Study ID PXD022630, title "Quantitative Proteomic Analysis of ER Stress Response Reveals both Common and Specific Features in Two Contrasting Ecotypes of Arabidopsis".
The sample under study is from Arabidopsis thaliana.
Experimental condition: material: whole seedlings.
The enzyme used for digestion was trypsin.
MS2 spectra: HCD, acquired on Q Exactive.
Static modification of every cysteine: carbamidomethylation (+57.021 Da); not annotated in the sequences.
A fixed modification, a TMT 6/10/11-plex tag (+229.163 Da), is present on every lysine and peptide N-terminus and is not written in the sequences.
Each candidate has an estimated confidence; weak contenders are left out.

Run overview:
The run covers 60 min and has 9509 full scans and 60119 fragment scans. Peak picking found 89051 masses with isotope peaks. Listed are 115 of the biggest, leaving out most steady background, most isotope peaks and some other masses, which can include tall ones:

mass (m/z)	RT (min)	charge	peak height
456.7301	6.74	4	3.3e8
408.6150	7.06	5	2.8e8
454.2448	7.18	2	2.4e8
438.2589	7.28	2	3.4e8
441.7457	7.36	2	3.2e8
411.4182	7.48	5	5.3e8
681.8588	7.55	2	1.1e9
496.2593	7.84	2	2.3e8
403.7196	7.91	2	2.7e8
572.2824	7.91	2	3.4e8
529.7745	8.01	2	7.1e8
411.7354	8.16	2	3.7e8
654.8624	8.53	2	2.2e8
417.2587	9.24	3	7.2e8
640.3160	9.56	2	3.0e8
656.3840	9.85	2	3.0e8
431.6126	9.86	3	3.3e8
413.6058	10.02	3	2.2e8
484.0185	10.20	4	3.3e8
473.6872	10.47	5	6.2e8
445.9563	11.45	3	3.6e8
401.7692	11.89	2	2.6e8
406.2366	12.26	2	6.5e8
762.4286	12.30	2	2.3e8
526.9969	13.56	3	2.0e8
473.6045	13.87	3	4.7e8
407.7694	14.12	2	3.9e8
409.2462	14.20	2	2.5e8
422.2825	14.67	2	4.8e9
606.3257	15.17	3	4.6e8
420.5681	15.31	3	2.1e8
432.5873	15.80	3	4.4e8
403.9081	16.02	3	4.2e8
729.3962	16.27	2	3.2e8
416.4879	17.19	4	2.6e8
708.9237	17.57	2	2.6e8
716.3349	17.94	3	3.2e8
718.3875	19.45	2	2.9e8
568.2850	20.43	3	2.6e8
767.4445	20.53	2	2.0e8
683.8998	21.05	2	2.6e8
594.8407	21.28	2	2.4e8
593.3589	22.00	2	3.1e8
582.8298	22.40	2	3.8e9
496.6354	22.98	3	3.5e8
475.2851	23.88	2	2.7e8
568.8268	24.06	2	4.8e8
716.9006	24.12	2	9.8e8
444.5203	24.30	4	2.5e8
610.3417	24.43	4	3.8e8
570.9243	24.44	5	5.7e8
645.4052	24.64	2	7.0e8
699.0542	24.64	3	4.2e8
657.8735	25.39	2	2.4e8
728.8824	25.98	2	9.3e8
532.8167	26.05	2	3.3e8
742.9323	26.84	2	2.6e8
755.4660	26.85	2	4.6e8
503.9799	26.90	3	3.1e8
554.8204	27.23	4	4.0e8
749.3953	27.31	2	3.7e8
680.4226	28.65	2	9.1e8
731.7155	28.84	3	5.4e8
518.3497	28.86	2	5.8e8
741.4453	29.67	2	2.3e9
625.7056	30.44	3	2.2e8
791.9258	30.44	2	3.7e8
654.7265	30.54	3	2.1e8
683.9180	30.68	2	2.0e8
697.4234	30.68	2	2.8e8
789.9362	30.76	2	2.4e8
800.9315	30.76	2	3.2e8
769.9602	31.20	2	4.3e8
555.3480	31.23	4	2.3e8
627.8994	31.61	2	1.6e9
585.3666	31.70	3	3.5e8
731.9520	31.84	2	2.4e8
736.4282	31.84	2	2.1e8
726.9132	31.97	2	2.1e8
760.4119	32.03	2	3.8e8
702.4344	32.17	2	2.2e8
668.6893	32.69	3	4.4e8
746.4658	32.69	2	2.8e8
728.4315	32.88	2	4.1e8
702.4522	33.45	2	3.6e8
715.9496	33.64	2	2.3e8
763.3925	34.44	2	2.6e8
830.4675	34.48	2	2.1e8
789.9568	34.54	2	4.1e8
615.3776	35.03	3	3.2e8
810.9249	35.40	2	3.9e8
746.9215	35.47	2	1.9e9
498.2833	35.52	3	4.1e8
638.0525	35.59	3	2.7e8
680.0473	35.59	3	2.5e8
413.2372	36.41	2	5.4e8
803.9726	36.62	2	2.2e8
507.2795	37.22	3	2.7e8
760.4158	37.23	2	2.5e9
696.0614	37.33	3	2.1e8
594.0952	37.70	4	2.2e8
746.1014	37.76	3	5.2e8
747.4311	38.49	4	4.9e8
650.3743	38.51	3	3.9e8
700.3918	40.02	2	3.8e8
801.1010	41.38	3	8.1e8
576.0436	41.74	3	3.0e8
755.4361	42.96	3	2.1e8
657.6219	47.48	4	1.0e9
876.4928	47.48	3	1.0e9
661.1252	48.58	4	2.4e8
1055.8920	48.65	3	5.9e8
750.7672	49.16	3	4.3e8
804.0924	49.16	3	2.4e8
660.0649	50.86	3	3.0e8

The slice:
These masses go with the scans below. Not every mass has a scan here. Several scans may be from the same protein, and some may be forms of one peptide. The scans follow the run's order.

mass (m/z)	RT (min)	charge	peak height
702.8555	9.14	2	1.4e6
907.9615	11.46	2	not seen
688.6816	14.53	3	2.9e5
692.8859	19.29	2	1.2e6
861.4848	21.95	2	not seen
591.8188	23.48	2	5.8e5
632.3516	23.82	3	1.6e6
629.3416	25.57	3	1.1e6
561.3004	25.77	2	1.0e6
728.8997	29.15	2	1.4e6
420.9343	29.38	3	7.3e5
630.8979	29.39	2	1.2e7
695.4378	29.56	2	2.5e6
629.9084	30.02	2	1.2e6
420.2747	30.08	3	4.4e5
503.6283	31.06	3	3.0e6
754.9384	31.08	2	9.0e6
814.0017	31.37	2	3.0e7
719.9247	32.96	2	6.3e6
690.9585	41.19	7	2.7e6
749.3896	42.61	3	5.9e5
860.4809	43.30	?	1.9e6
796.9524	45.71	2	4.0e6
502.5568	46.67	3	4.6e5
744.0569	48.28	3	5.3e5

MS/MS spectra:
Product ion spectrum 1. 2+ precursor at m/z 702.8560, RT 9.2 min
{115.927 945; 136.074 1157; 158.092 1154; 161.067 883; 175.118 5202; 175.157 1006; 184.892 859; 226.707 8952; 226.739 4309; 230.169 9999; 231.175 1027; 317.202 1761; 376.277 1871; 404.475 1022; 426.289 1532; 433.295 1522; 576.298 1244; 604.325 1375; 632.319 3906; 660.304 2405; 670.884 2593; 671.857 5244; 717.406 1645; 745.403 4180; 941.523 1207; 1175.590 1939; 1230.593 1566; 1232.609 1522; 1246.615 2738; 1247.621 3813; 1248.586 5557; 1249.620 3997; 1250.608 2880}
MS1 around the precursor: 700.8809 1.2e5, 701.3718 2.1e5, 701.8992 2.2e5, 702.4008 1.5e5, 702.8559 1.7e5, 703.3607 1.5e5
Assignments: 175.118 = y_1 +R; 317.202 = b_1 +S; 632.319 = b_4 +NSN; 745.403 = b_5 +L; 941.523 = b_7 +PV; 1230.593 = b_9 +CE; 158.092 = y_1-NH3; 604.325 = a_4; 717.406 = a_5; 230.169 = cleaved tag; 231.175 = cleaved tag+i
Candidate peptides:
- SNSNLPVCER, probability 99%
From: GPI inositol-deacylase (AN1_LOCUS14229, A0A654FBE3)

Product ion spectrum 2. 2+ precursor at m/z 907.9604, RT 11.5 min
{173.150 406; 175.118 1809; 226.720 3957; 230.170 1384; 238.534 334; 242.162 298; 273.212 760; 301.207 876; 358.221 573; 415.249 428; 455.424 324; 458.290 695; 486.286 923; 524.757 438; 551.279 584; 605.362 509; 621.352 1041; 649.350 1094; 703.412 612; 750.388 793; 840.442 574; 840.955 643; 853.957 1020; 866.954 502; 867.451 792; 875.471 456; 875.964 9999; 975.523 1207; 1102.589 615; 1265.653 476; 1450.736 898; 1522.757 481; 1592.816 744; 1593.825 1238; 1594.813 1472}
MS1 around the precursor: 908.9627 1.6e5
Assignments: 175.118 = y_1 +R; 703.412 = y_7; 301.207 = b_1 +A; 415.249 = b_3 +GG; 486.286 = b_4 +A; 649.350 = b_5 +Y; 750.388 = b_6 +T; 524.757 = y_10-NH3(2+); 1102.589 = y_11-CH4SO; 1265.653 = y_12-CH4SO; 1450.736 = y_15-CH4SO; 273.212 = a_1; 458.290 = a_4; 621.352 = a_5; 875.964 = precursor-CH4SO(2+); 230.170 = cleaved tag
Candidate peptides:
- AGGAYTM(ox)NTASAVTVR, probability 99%
From: Large ribosomal subunit protein eL43z (RPL37AB, Q9SRK6) (or a close relative)

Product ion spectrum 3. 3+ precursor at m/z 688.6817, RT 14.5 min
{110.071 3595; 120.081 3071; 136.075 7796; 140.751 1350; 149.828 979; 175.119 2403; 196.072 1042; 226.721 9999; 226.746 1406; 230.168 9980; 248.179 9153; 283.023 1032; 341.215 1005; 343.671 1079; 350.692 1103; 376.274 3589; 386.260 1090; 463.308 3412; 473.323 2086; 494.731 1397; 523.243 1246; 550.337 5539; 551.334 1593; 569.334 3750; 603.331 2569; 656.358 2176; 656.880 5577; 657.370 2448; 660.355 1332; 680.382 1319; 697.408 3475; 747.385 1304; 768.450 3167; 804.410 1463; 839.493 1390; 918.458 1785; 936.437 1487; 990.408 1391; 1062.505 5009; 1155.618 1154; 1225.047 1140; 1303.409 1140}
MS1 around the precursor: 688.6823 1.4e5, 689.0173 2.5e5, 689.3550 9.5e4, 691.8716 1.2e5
Assignments: 376.274 = y_1 +K; 463.308 = y_2 +S; 550.337 = y_3 +S; 697.408 = y_4 +F; 768.450 = y_5 +A; 839.493 = y_6 +A; 603.331 = b_4; 660.355 = b_5 +G; 747.385 = b_6 +S; 804.410 = b_7 +G; 918.458 = b_8 +N; 1062.505 = b_10 +SG; 680.382 = y_4-NH3; 120.081 = imm(F); 136.075 = imm(Y); 230.168 = cleaved tag; 551.334 = y_3+i
Candidate peptides:
- ASSQGSGNSGYAAFSSK, probability 99%
From: Phosphoglucan phosphatase LSF1, chloroplastic (LSF1, F4J117)

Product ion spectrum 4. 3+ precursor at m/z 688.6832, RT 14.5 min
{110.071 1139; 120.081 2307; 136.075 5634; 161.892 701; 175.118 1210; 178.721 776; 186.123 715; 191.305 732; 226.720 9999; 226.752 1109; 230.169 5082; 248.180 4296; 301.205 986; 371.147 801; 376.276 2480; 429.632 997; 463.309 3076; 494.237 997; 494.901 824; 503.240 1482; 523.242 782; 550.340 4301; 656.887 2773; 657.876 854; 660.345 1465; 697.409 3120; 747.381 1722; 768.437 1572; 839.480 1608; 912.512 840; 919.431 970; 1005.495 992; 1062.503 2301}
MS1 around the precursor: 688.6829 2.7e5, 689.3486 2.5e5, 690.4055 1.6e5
Same precursor as scan 3 and at about the same time. Recurring here: that scan's b_6, b_10, y_1, y_2, y_3, y_4, y_5 and y_6.
Assignments: 376.276 = y_1 +K; 463.309 = y_2 +S; 550.340 = y_3 +S; 697.409 = y_4 +F; 768.437 = y_5 +A; 839.480 = y_6 +A; 301.205 = b_1 +A; 660.345 = b_5; 747.381 = b_6 +S; 1005.495 = b_9 +GNS; 1062.503 = b_10 +G; 120.081 = imm(F); 136.075 = imm(Y); 230.169 = cleaved tag
Candidate peptides:
- ASSQGSGNSGYAAFSSK, probability 99%
From: Phosphoglucan phosphatase LSF1, chloroplastic (LSF1, F4J117)

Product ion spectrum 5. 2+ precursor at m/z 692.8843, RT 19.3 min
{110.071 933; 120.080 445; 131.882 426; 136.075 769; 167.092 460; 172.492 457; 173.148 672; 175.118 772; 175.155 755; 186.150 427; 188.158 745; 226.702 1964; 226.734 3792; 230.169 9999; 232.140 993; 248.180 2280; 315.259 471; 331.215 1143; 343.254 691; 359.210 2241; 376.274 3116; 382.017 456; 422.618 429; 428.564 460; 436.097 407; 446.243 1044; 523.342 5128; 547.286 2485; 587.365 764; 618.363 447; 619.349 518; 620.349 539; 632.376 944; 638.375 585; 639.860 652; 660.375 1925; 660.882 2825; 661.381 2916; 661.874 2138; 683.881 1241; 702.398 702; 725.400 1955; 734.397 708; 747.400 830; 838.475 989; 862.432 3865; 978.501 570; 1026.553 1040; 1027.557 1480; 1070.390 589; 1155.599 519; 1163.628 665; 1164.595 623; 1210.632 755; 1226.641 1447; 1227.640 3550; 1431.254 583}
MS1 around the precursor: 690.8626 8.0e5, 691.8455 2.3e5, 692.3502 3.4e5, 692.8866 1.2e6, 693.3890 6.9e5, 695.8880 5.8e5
Assignments: 376.274 = y_1 +K; 523.342 = y_2 +F; 638.375 = y_3 +D; 725.400 = y_4 +S; 838.475 = y_5 +I; 1026.553 = y_7 +ST; 359.210 = b_1 +E; 446.243 = b_2 +S; 547.286 = b_3 +T; 660.375 = b_4 +I; 747.400 = b_5 +S; 862.432 = b_6 +D; 620.349 = y_3-H2O; 331.215 = a_1; 632.376 = a_4; 683.881 = precursor-H2O(2+); 120.080 = imm(F); 230.169 = cleaved tag
Candidate peptides:
- ESTISDFK, probability 99%
From: DEAD-box ATP-dependent RNA helicase 42 (RH42, Q8H0U8)

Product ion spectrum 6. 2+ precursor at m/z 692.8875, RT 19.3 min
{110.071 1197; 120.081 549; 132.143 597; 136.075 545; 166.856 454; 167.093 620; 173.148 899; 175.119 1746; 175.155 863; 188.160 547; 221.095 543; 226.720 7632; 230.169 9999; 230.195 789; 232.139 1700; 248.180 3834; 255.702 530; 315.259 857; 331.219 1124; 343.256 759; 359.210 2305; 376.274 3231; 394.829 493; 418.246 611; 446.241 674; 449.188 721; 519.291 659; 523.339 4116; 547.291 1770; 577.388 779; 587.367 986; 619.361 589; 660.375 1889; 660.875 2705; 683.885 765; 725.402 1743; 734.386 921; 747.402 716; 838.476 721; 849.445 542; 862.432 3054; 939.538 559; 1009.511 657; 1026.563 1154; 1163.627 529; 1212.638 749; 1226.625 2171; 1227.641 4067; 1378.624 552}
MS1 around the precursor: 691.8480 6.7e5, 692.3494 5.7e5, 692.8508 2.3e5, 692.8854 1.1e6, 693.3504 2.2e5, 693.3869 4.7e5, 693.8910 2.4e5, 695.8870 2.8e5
The same precursor as scan 5 and at about the same time. Recurring here: scan 5's b_4, b_5, b_6, y_1, y_2, y_4, y_5 and y_7.
Assignments: 376.274 = y_1 +K; 523.339 = y_2 +F; 725.402 = y_4 +SD; 838.476 = y_5 +I; 939.538 = y_6 +T; 1026.563 = y_7 +S; 359.210 = b_1 +E; 446.241 = b_2 +S; 547.291 = b_3 +T; 660.375 = b_4 +I; 747.402 = b_5 +S; 862.432 = b_6 +D; 1009.511 = b_7 +F; 331.219 = a_1; 418.246 = a_2; 519.291 = a_3; 683.885 = precursor-H2O(2+); 120.081 = imm(F); 230.169 = cleaved tag
Candidate peptides:
- ESTISDFK, probability 99%
From: DEAD-box ATP-dependent RNA helicase 42 (RH42, Q8H0U8)

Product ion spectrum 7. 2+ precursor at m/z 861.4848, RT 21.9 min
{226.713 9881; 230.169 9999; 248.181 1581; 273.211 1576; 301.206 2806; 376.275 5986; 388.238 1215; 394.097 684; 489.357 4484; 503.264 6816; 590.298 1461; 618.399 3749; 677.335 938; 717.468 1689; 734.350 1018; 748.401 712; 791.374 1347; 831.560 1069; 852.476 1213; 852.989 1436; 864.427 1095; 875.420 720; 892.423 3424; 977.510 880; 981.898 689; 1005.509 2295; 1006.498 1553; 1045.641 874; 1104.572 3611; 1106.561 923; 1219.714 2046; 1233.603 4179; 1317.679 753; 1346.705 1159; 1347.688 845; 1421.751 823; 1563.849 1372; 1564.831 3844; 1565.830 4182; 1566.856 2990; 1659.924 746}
Assignments: 376.275 = y_1 +K; 489.357 = y_2 +I; 618.399 = y_3 +E; 717.468 = y_4 +V; 1045.641 = y_8; 1219.714 = y_10 +SS; 1421.751 = y_12 +SD; 301.206 = b_1 +A; 388.238 = b_2 +S; 503.264 = b_3 +D; 590.298 = b_4 +S; 677.335 = b_5 +S; 734.350 = b_6 +G; 791.374 = b_7 +G; 892.423 = b_8 +T; 1005.509 = b_9 +L; 1104.572 = b_10 +V; 1233.603 = b_11 +E; 1346.705 = b_12 +I; 273.211 = a_1; 864.427 = a_8; 977.510 = a_9; 852.476 = precursor-H2O(2+); 852.989 = precursor-NH3(2+); 230.169 = cleaved tag; 1006.498 = b_9+i; 1347.688 = b_12+i
Candidate peptides:
- ASDSSGGTLVEIK, probability 99%
From: Phosphoglucan phosphatase LSF1, chloroplastic (LSF1, F4J117)

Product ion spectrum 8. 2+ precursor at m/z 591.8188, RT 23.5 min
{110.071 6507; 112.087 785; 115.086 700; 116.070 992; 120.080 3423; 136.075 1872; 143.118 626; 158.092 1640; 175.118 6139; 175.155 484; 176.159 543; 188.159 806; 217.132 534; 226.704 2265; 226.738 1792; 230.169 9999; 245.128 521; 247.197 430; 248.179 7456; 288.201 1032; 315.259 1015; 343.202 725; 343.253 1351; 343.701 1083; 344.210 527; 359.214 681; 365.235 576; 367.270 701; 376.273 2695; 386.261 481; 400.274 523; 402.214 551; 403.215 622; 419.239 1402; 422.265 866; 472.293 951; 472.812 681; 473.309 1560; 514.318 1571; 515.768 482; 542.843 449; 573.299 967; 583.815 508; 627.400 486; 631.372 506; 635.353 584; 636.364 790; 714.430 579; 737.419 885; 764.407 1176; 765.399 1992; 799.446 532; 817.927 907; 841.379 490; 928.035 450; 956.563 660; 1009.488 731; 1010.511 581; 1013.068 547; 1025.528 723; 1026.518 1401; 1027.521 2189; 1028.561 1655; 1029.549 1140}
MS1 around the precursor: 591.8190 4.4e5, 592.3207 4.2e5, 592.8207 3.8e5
Assignments: 175.118 = y_1 +R; 419.239 = y_3 +PF; 343.253 = b_1 +I; 472.293 = b_2 +E; 635.353 = b_3 +Y; 764.407 = b_4 +E; 158.092 = y_1-NH3; 402.214 = y_3-NH3; 315.259 = a_1; 112.087 = imm(R-NH3); 120.080 = imm(F); 136.075 = imm(Y); 230.169 = cleaved tag
Candidate peptides:
- IEYEPFR, probability 75%
From: DEAD-box ATP-dependent RNA helicase 42 (RH42, Q8H0U8) (or a close relative), if the peptide is right

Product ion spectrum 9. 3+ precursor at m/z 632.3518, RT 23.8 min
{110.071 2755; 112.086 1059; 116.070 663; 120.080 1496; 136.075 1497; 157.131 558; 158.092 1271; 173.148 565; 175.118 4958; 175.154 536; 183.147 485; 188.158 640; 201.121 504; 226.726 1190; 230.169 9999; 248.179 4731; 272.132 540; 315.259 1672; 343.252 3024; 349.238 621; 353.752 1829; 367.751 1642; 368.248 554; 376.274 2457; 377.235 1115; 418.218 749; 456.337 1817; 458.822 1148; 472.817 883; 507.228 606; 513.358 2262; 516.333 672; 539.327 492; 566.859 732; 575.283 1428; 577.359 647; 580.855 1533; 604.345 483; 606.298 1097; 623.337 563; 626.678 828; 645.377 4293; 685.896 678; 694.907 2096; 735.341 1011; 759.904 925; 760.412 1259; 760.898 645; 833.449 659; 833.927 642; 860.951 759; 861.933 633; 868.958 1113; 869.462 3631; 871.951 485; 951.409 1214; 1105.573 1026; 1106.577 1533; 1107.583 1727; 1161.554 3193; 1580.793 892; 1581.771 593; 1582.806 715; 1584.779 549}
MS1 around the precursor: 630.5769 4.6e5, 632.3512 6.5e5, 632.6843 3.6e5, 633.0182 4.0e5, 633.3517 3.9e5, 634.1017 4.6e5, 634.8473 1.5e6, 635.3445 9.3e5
Assignments: 175.118 = y_1 +R; 507.228 = y_4 +MSN; 606.298 = y_5 +V; 735.341 = y_6 +E; 951.409 = y_8 +SE; 1161.554 = y_10 +PL; 759.904 = y_11(2+) +K; 377.235 = b_1 +F; 367.751 = b_2(2+) +K; 472.817 = b_4(2+) +PL; 516.333 = b_5(2+) +S; 580.855 = b_6(2+) +E; 645.377 = b_7(2+) +E; 694.907 = b_8(2+) +V; 860.951 = b_11(2+) +MSN; 158.092 = y_1-NH3; 272.132 = y_2-NH3; 685.896 = b_8-H2O(2+); 349.238 = a_1; 626.678 = precursor-NH3(3+); 112.086 = imm(R-NH3); 120.080 = imm(F); 230.169 = cleaved tag; 368.248 = b_2(2+)+i; 760.412 = y_11(2+)+i
Candidate peptides:
- FKPLSEEVMSNR, probability 99%
From: Replication factor C subunit 4 (RFC4, Q93ZX1)

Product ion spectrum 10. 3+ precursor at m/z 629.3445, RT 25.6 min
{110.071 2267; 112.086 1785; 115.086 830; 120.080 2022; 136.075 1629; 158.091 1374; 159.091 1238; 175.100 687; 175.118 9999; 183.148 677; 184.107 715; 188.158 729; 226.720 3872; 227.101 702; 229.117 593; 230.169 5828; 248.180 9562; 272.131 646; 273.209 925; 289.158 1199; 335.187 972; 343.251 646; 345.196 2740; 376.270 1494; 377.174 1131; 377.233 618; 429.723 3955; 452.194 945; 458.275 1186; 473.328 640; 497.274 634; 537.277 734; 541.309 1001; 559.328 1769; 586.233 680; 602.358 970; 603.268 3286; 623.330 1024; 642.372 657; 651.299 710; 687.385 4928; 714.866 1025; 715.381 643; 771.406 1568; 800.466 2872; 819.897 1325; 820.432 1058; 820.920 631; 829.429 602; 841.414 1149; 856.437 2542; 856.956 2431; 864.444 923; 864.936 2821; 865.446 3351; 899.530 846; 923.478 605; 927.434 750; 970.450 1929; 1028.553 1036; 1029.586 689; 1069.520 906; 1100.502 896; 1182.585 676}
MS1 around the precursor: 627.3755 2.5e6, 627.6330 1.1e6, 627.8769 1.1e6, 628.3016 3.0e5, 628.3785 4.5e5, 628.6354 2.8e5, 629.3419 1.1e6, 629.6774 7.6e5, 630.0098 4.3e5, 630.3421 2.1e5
Assignments: 175.118 = y_1 +R; 377.174 = y_3 +SD; 603.268 = y_5 +PE; 429.723 = y_7(2+) +VR; 714.866 = y_12(2+); 771.406 = y_13(2+) +I; 345.196 = b_1 +D; 458.275 = b_2 +I; 559.328 = b_3 +T; 687.385 = b_4 +Q; 800.466 = b_5 +L; 899.530 = b_6 +V; 1028.553 = b_7 +E; 642.372 = b_9(2+) +VR; 856.437 = b_13(2+); 158.091 = y_1-NH3; 272.131 = y_2-H2O; 586.233 = y_5-NH3; 841.414 = y_7-NH3; 970.450 = y_8-NH3; 1069.520 = y_9-NH3; 1182.585 = y_10-NH3; 541.309 = b_3-H2O; 623.330 = precursor-H2O(3+); 227.101 = internal-PE; 229.117 = internal-VE; 112.086 = imm(R-NH3); 230.169 = cleaved tag
Candidate peptides:
- DITQLVEVRPESDR, probability 99%
From: DEAD-box ATP-dependent RNA helicase 42 (RH42, Q8H0U8)

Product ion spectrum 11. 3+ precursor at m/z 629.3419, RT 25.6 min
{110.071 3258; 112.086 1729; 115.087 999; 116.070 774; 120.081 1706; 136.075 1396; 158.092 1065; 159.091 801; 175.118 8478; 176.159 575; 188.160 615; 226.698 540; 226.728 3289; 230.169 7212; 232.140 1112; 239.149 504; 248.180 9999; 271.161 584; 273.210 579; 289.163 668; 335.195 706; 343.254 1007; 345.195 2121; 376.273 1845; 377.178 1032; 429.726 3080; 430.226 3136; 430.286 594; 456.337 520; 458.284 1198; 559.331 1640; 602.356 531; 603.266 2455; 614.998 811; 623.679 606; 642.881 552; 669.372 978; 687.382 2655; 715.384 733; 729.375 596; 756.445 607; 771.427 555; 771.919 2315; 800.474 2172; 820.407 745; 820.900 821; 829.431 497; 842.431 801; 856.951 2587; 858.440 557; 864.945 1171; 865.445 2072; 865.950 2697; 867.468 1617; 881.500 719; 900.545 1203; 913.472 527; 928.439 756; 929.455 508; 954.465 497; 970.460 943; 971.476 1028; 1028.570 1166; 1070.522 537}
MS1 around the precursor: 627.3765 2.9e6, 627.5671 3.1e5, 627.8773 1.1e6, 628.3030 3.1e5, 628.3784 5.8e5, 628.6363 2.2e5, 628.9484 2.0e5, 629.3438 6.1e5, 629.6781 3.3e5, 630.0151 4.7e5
The same precursor as scan 10 and at about the same time. Recurring here: scan 10's b_3, b_4, b_5, b_7, y_1, y_3, y_5 and y_7(2+).
Assignments: 175.118 = y_1 +R; 377.178 = y_3 +SD; 603.266 = y_5 +PE; 858.440 = y_7 +VR; 429.726 = y_7(2+); 771.427 = y_13(2+); 345.195 = b_1 +D; 458.284 = b_2 +I; 559.331 = b_3 +T; 687.382 = b_4 +Q; 800.474 = b_5 +L; 1028.570 = b_7 +VE; 158.092 = y_1-NH3; 970.460 = y_8-NH3; 669.372 = b_4-H2O; 430.286 = a_2; 623.679 = precursor-NH3(3+); 112.086 = imm(R-NH3); 230.169 = cleaved tag; 430.226 = y_7(2+)+i; 971.476 = y_8-NH3+i
Candidate peptides:
- DITQLVEVRPESDR, probability 99%
From: DEAD-box ATP-dependent RNA helicase 42 (RH42, Q8H0U8)

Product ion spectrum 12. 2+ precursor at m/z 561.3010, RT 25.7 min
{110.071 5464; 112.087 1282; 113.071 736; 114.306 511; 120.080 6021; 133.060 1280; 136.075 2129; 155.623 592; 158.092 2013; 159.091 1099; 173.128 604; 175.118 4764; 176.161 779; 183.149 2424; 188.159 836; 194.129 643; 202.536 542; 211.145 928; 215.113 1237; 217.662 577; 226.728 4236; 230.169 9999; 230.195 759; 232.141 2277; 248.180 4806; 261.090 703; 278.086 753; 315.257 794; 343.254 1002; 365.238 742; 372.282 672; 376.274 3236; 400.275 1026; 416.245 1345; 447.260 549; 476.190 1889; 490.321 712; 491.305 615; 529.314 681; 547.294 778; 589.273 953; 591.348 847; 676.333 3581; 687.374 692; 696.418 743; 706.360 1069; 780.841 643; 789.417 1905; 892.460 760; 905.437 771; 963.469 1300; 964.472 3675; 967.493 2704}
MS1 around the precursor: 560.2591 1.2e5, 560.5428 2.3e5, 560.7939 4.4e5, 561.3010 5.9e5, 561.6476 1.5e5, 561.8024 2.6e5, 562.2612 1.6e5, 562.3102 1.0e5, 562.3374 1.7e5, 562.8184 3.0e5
Assignments: 175.118 = y_1 +R; 232.141 = y_2 +G; 706.360 = y_6; 416.245 = b_1 +W; 547.294 = b_2 +M; 676.333 = b_3 +E; 789.417 = b_4 +L; 158.092 = y_1-NH3; 215.113 = y_2-NH3; 112.087 = imm(R-NH3); 159.091 = imm(W); 230.169 = cleaved tag
Candidate peptides:
- WMELTGR, probability 95%
From: hypothetical protein (AT9943_LOCUS18126, A0A7G2F4I4)

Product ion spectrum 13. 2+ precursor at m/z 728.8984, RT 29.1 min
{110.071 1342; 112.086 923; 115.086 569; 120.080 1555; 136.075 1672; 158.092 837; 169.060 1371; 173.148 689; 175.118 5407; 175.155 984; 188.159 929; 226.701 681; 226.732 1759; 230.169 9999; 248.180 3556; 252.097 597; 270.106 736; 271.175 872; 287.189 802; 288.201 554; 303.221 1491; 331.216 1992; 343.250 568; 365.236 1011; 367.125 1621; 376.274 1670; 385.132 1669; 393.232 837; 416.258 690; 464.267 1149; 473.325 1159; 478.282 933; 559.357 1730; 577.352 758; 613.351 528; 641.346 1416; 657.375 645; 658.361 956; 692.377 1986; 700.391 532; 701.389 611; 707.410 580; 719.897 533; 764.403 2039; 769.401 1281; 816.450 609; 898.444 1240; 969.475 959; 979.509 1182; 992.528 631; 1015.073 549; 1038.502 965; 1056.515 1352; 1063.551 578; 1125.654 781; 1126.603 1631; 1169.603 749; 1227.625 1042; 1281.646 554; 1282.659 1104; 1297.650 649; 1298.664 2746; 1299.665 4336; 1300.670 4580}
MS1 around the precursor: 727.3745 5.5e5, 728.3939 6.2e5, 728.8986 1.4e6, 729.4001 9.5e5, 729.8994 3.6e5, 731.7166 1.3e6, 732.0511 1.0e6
Assignments: 175.118 = y_1 +R; 288.201 = y_2 +L; 559.357 = y_5 +ASL; 816.450 = y_7 +QE; 979.509 = y_8 +Y; 331.216 = b_1 +T; 478.282 = b_2 +F; 641.346 = b_3 +Y; 769.401 = b_4 +Q; 898.444 = b_5 +E; 969.475 = b_6 +A; 1056.515 = b_7 +S; 1169.603 = b_8 +L; 1282.659 = b_9 +L; 158.092 = y_1-NH3; 271.175 = y_2-NH3; 1038.502 = b_7-H2O; 303.221 = a_1; 613.351 = a_3; 719.897 = precursor-H2O(2+); 112.086 = imm(R-NH3); 120.080 = imm(F); 136.075 = imm(Y); 230.169 = cleaved tag
Candidate peptides:
- TFYQEASLLR, probability 99%
From: GPI inositol-deacylase (AN1_LOCUS14229, A0A654FBE3)

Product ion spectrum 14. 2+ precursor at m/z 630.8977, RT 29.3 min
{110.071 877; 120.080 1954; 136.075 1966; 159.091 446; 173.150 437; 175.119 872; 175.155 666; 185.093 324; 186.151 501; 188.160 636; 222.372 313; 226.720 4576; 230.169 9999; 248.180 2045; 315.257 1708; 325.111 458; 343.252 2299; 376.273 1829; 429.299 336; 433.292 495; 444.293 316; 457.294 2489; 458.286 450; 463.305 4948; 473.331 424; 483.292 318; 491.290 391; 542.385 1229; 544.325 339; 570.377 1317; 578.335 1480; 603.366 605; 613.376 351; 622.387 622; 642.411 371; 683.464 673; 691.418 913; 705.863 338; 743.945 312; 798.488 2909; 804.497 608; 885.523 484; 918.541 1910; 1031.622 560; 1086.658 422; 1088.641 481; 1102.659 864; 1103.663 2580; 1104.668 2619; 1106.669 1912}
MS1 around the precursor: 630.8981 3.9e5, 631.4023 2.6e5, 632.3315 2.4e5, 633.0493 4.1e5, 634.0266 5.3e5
Assignments: 376.273 = y_1 +K; 463.305 = y_2 +S; 578.335 = y_3 +D; 691.418 = y_4 +L; 804.497 = y_5 +L; 918.541 = y_6 +N; 343.252 = b_1 +I; 457.294 = b_2 +N; 570.377 = b_3 +L; 683.464 = b_4 +L; 798.488 = b_5 +D; 885.523 = b_6 +S; 315.257 = a_1; 429.299 = a_2; 542.385 = a_3; 622.387 = precursor-NH3(2+); 230.169 = cleaved tag
Candidate peptides:
- INLLDSK, probability 95%
From: Tryptophan--tRNA ligase, chloroplastic/mitochondrial (OVA4, Q8RXE9)

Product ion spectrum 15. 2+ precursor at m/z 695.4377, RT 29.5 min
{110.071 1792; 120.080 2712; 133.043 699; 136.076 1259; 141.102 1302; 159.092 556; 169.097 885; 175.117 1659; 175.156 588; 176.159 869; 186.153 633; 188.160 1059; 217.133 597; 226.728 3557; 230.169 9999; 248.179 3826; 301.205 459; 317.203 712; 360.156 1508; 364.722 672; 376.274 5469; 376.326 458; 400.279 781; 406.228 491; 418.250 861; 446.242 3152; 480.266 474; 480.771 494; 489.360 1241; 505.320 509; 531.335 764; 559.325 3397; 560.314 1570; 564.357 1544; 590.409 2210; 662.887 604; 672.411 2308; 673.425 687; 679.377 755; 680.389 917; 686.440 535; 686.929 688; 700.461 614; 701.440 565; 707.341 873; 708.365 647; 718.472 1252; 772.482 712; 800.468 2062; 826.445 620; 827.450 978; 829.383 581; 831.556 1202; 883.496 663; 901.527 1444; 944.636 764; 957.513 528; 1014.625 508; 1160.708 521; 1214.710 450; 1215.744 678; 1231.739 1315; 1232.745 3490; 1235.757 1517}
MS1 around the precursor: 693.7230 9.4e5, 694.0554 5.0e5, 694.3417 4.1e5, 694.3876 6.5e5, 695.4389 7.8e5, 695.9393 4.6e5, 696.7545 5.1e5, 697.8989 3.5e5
Assignments: 376.274 = y_1 +K; 489.360 = y_2 +L; 590.409 = y_3 +T; 718.472 = y_4 +Q; 831.556 = y_5 +L; 944.636 = y_6 +L; 317.203 = b_1 +S; 446.242 = b_2 +E; 559.325 = b_3 +L; 672.411 = b_4 +L; 800.468 = b_5 +Q; 901.527 = b_6 +T; 1014.625 = b_7 +L; 700.461 = y_4-H2O; 701.440 = y_4-NH3; 883.496 = b_6-H2O; 418.250 = a_2; 531.335 = a_3; 772.482 = a_5; 686.440 = precursor-H2O(2+); 686.929 = precursor-NH3(2+); 230.169 = cleaved tag; 673.425 = b_4+i
Candidate peptides:
- SELLQTLK, probability 99%
From: Senescence-associated carboxylesterase 101 (SAG101, Q4F883)

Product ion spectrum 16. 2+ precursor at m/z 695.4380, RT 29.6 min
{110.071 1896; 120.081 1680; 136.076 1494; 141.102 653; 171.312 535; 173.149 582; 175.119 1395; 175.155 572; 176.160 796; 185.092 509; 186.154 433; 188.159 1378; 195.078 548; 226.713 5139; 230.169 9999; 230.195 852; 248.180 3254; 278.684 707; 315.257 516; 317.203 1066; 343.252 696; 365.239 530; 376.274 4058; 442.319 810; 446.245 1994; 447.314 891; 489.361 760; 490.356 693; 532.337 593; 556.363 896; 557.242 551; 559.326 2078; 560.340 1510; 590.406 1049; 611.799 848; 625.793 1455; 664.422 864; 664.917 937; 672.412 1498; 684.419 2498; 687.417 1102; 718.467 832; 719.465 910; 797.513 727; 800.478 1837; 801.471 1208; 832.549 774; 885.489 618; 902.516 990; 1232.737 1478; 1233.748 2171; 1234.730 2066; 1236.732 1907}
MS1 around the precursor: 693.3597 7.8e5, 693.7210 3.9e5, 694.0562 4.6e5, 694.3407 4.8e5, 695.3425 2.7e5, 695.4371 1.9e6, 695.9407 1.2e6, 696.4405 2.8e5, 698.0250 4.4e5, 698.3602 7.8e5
The same precursor as scan 15 and at about the same time. Recurring here: that scan's b_2, b_3, b_4, b_5, y_1, y_2, y_3 and y_4.
Assignments: 376.274 = y_1 +K; 489.361 = y_2 +L; 590.406 = y_3 +T; 718.467 = y_4 +Q; 317.203 = b_1 +S; 446.245 = b_2 +E; 559.326 = b_3 +L; 672.412 = b_4 +L; 800.478 = b_5 +Q; 230.169 = cleaved tag; 801.471 = b_5+i
Candidate peptides:
- SELLQTLK, probability 99%
From: Senescence-associated carboxylesterase 101 (SAG101, Q4F883)

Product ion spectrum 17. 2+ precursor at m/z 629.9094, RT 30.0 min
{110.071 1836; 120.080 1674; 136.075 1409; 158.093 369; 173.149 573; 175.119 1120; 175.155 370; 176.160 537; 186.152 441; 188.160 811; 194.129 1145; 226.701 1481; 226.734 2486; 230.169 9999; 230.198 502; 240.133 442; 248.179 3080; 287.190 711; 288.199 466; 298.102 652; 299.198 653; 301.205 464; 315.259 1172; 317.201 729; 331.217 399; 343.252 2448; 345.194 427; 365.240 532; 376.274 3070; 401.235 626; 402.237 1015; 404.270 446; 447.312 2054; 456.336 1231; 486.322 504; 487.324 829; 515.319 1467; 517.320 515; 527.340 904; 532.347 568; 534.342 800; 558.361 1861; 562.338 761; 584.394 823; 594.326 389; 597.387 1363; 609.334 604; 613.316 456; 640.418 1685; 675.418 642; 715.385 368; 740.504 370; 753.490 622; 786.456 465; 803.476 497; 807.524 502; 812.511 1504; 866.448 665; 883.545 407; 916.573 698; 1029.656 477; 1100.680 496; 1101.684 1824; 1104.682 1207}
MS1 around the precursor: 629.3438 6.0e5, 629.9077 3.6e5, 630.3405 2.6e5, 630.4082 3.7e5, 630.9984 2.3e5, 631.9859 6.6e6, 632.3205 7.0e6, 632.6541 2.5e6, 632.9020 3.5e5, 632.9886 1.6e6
Assignments: 376.274 = y_1 +K; 447.312 = y_2 +A; 562.338 = y_3 +D; 675.418 = y_4 +L; 803.476 = y_5 +Q; 402.237 = y_5(2+); 916.573 = y_6 +L; 343.252 = b_1 +L; 456.336 = b_2 +L; 584.394 = b_3 +Q; 812.511 = b_5 +LD; 883.545 = b_6 +A; 786.456 = y_5-NH3; 315.259 = a_1; 230.169 = cleaved tag
Candidate peptides:
- LLQLDAK, probability 95%
From: Putative rRNA methyltransferase (AT9943_LOCUS16665, A0A7G2F2G4)

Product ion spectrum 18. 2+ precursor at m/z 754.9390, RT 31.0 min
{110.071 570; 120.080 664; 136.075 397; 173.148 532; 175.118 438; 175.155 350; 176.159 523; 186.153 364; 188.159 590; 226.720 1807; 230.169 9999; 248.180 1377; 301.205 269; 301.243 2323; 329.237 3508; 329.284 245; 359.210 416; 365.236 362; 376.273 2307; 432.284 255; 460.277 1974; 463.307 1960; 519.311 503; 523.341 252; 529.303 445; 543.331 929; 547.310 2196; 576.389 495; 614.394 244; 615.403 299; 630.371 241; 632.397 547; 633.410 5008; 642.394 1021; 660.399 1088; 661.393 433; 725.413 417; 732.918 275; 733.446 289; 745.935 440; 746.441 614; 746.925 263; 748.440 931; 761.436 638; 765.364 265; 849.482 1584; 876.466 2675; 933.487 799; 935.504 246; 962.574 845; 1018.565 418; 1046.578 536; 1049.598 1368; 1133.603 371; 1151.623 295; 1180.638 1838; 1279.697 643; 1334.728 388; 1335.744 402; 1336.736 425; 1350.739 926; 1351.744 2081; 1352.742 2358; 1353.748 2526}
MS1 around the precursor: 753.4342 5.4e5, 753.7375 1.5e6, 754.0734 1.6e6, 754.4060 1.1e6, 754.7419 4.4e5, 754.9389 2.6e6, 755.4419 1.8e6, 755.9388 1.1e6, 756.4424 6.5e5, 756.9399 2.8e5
Assignments: 376.273 = y_1 +K; 463.307 = y_2 +S; 576.389 = y_3 +L; 633.410 = y_4 +G; 748.440 = y_5 +D; 849.482 = y_6 +T; 962.574 = y_7 +L; 1049.598 = y_8 +S; 1180.638 = y_9 +M; 329.237 = b_1 +V; 460.277 = b_2 +M; 547.310 = b_3 +S; 660.399 = b_4 +L; 761.436 = b_5 +T; 876.466 = b_6 +D; 933.487 = b_7 +G; 1046.578 = b_8 +L; 1133.603 = b_9 +S; 615.403 = y_4-H2O; 529.303 = b_3-H2O; 301.243 = a_1; 432.284 = a_2; 519.311 = a_3; 632.397 = a_4; 733.446 = a_5; 1018.565 = a_8; 745.935 = precursor-H2O(2+); 230.169 = cleaved tag; 661.393 = b_4+i; 746.441 = precursor-H2O(2+)+i
Candidate peptides:
- VMSLTDGLSK, probability 99%
From: Tryptophan--tRNA ligase, chloroplastic/mitochondrial (OVA4, Q8RXE9)

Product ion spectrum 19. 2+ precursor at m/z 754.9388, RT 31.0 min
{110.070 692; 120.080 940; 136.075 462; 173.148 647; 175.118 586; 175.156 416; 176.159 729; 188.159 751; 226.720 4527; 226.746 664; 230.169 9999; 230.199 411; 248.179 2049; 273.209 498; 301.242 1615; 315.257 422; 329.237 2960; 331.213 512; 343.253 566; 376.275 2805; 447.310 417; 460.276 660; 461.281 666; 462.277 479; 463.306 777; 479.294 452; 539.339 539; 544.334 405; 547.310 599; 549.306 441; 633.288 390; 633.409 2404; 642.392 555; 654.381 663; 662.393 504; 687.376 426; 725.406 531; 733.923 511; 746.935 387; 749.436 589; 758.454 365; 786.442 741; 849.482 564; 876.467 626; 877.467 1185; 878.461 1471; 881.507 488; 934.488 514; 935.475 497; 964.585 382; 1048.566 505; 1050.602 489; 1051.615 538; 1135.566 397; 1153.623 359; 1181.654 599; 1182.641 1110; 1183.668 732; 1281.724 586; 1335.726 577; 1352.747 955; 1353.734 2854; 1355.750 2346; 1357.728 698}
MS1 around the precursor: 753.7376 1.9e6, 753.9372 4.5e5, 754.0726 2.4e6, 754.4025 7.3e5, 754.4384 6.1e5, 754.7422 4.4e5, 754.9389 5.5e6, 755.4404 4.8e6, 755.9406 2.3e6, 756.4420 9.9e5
Same precursor as scan 18 and at about the same time. Recurring here: that scan's b_1, b_2, b_3, b_6, y_1, y_2, y_4 and y_6.
Assignments: 376.275 = y_1 +K; 463.306 = y_2 +S; 633.409 = y_4 +GL; 849.482 = y_6 +TD; 329.237 = b_1 +V; 460.276 = b_2 +M; 547.310 = b_3 +S; 876.467 = b_6 +LTD; 301.242 = a_1; 230.169 = cleaved tag
Candidate peptides:
- VMSLTDGLSK, probability 99%
From: Tryptophan--tRNA ligase, chloroplastic/mitochondrial (OVA4, Q8RXE9)

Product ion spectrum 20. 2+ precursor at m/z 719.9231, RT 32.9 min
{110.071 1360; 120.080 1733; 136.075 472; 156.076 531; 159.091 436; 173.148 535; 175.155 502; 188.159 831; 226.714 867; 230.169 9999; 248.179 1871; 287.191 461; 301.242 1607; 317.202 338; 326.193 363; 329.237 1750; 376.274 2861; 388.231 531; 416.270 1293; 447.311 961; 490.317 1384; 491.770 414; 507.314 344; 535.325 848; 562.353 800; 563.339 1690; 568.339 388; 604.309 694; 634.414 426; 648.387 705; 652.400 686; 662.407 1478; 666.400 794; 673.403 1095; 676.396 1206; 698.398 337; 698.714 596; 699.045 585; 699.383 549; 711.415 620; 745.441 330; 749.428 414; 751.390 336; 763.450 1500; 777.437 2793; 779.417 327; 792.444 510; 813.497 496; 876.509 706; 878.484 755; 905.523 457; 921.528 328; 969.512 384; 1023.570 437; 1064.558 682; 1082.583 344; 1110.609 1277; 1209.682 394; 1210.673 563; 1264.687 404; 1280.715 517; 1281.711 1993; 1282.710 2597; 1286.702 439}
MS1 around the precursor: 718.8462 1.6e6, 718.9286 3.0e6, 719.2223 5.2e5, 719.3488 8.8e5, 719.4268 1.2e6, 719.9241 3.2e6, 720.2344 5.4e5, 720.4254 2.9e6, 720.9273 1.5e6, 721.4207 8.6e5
Assignments: 376.274 = y_1 +K; 490.317 = y_2 +N; 676.396 = y_3 +W; 777.437 = y_4 +T; 876.509 = y_5 +V; 1023.570 = y_6 +F; 1110.609 = y_7 +S; 329.237 = b_1 +V; 416.270 = b_2 +S; 563.339 = b_3 +F; 662.407 = b_4 +V; 763.450 = b_5 +T; 745.441 = b_5-H2O; 301.242 = a_1; 634.414 = a_4; 711.415 = precursor-NH3(2+); 120.080 = imm(F); 159.091 = imm(W); 230.169 = cleaved tag
Candidate peptides:
- VSFVTWNK, probability 99%
From: Phosphoglucan phosphatase LSF1, chloroplastic (LSF1, F4J117)

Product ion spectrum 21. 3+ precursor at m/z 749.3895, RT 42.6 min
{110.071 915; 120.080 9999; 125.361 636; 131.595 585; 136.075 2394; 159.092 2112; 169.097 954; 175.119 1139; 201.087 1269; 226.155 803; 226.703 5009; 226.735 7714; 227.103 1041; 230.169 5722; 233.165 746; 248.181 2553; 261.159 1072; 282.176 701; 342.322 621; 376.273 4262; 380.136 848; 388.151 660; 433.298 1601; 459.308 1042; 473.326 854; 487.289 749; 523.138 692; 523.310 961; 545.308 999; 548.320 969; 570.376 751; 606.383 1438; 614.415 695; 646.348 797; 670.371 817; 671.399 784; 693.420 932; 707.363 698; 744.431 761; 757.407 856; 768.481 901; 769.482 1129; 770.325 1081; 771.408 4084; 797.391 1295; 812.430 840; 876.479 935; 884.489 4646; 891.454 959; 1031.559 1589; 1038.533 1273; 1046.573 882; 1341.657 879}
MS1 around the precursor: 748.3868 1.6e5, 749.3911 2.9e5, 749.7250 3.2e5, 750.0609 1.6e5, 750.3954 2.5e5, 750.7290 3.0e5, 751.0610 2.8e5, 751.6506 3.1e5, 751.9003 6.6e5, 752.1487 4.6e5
Assignments: 376.273 = y_1 +K; 523.310 = y_2 +M(ox); 670.371 = y_3 +F; 757.407 = y_4 +S; 545.308 = b_3 +EVS; 771.408 = b_5 +PE; 884.489 = b_6 +I; 1031.559 = b_7 +F; 459.308 = y_2-CH4SO; 606.383 = y_3-CH4SO; 693.420 = y_4-CH4SO; 1038.533 = y_7-CH4SO; 120.080 = imm(F); 230.169 = cleaved tag
Candidate peptides:
- EVSPEIFLEESSFM(ox)K, probability 95%
From: Senescence-associated carboxylesterase 101 (SAG101, Q4F883)

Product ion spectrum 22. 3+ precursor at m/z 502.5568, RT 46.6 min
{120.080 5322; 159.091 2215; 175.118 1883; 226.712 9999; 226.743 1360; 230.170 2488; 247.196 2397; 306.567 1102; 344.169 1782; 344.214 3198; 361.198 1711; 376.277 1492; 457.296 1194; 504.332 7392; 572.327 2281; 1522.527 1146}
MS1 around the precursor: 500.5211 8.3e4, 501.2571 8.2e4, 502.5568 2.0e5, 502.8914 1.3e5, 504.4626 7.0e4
Assignments: no assignments
Candidate peptides: unassigned

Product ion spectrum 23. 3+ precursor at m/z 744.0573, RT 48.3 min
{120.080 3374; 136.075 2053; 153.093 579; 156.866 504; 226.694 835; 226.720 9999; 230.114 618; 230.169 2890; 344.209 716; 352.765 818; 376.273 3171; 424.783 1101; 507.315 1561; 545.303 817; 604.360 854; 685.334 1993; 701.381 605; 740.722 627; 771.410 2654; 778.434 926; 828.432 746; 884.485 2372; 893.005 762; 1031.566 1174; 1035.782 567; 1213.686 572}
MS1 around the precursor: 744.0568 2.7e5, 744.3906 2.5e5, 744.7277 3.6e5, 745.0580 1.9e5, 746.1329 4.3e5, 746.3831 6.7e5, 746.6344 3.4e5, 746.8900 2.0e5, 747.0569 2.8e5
Compared with scan 21, this peptide measures about 16.00 Da lighter. The peaks in common include that scan's b_3, b_5, b_6, b_7 and y_1. Shifted by that mass: scan 21's y_2 to 507.315.
Assignments: 376.273 = y_1 +K; 507.315 = y_2 +M; 828.432 = y_5 +SSF; 545.303 = b_3 +EVS; 771.410 = b_5 +PE; 884.485 = b_6 +I; 1031.566 = b_7 +F; 120.080 = imm(F); 230.169 = cleaved tag
Candidate peptides:
- EVSPEIFLEESSFMK, probability 95%
From: Senescence-associated carboxylesterase 101 (SAG101, Q4F883)

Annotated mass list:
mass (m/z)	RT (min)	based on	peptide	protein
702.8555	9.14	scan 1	SNSNLPVCER	GPI inositol-deacylase (A0A654FBE3)
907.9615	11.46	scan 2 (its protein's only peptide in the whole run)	AGGAYTM(ox)NTASAVTVR	RPL37AB (or a close relative) (rests on one peptide)
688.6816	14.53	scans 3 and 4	ASSQGSGNSGYAAFSSK	LSF1
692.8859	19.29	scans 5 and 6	ESTISDFK	RH42
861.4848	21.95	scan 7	ASDSSGGTLVEIK	LSF1
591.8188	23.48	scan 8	IEYEPFR (uncertain)	RH42 (or a close relative), if the peptide is right
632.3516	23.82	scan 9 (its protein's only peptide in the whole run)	FKPLSEEVMSNR	RFC4 (rests on one peptide)
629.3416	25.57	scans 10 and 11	DITQLVEVRPESDR	RH42
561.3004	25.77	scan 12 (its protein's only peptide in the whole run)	WMELTGR	hypothetical protein (A0A7G2F4I4) (rests on one peptide)
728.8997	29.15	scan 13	TFYQEASLLR	GPI inositol-deacylase (A0A654FBE3)
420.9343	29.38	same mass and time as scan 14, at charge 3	INLLDSK	OVA4
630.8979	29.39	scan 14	INLLDSK	OVA4
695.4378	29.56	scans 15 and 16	SELLQTLK	SAG101
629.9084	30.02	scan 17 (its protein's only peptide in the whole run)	LLQLDAK	Putative rRNA methyltransferase (A0A7G2F2G4) (rests on one peptide)
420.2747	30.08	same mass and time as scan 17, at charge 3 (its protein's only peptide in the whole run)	LLQLDAK	Putative rRNA methyltransferase (A0A7G2F2G4) (rests on one peptide)
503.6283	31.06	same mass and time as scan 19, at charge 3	VMSLTDGLSK	OVA4
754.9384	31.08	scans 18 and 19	VMSLTDGLSK	OVA4
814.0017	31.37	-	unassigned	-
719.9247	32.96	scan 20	VSFVTWNK	LSF1
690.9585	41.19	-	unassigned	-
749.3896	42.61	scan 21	EVSPEIFLEESSFM(ox)K	SAG101
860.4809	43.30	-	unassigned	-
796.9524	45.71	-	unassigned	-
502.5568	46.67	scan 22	unassigned	-
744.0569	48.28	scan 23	EVSPEIFLEESSFMK	SAG101

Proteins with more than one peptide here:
- Scans 1 and 13: 2 peptides of GPI inositol-deacylase (AN1_LOCUS14229, A0A654FBE3). These scans cover residues 159-168 and 517-526 of its 1121 residues.
- Scans 3, 4, 7 and 20: 3 peptides of Phosphoglucan phosphatase LSF1, chloroplastic (LSF1, F4J117). These scans cover residues 123-135, 182-189 and 198-214 of its 591 residues.
- Scans 5, 6, 10 and 11: 2 peptides of DEAD-box ATP-dependent RNA helicase 42 (RH42, Q8H0U8). These scans cover residues 749-762 and 816-823 of its 1166 residues. Scan 8 may belong here too.
- Scans 14, 18 and 19: 2 peptides of Tryptophan--tRNA ligase, chloroplastic/mitochondrial (OVA4, Q8RXE9). These scans cover residues 260-269 and 281-287 of its 408 residues.
- Scans 15, 16, 21 and 23: 2 peptides of Senescence-associated carboxylesterase 101 (SAG101, Q4F883). These scans cover residues 128-135 and 491-505 of its 537 residues.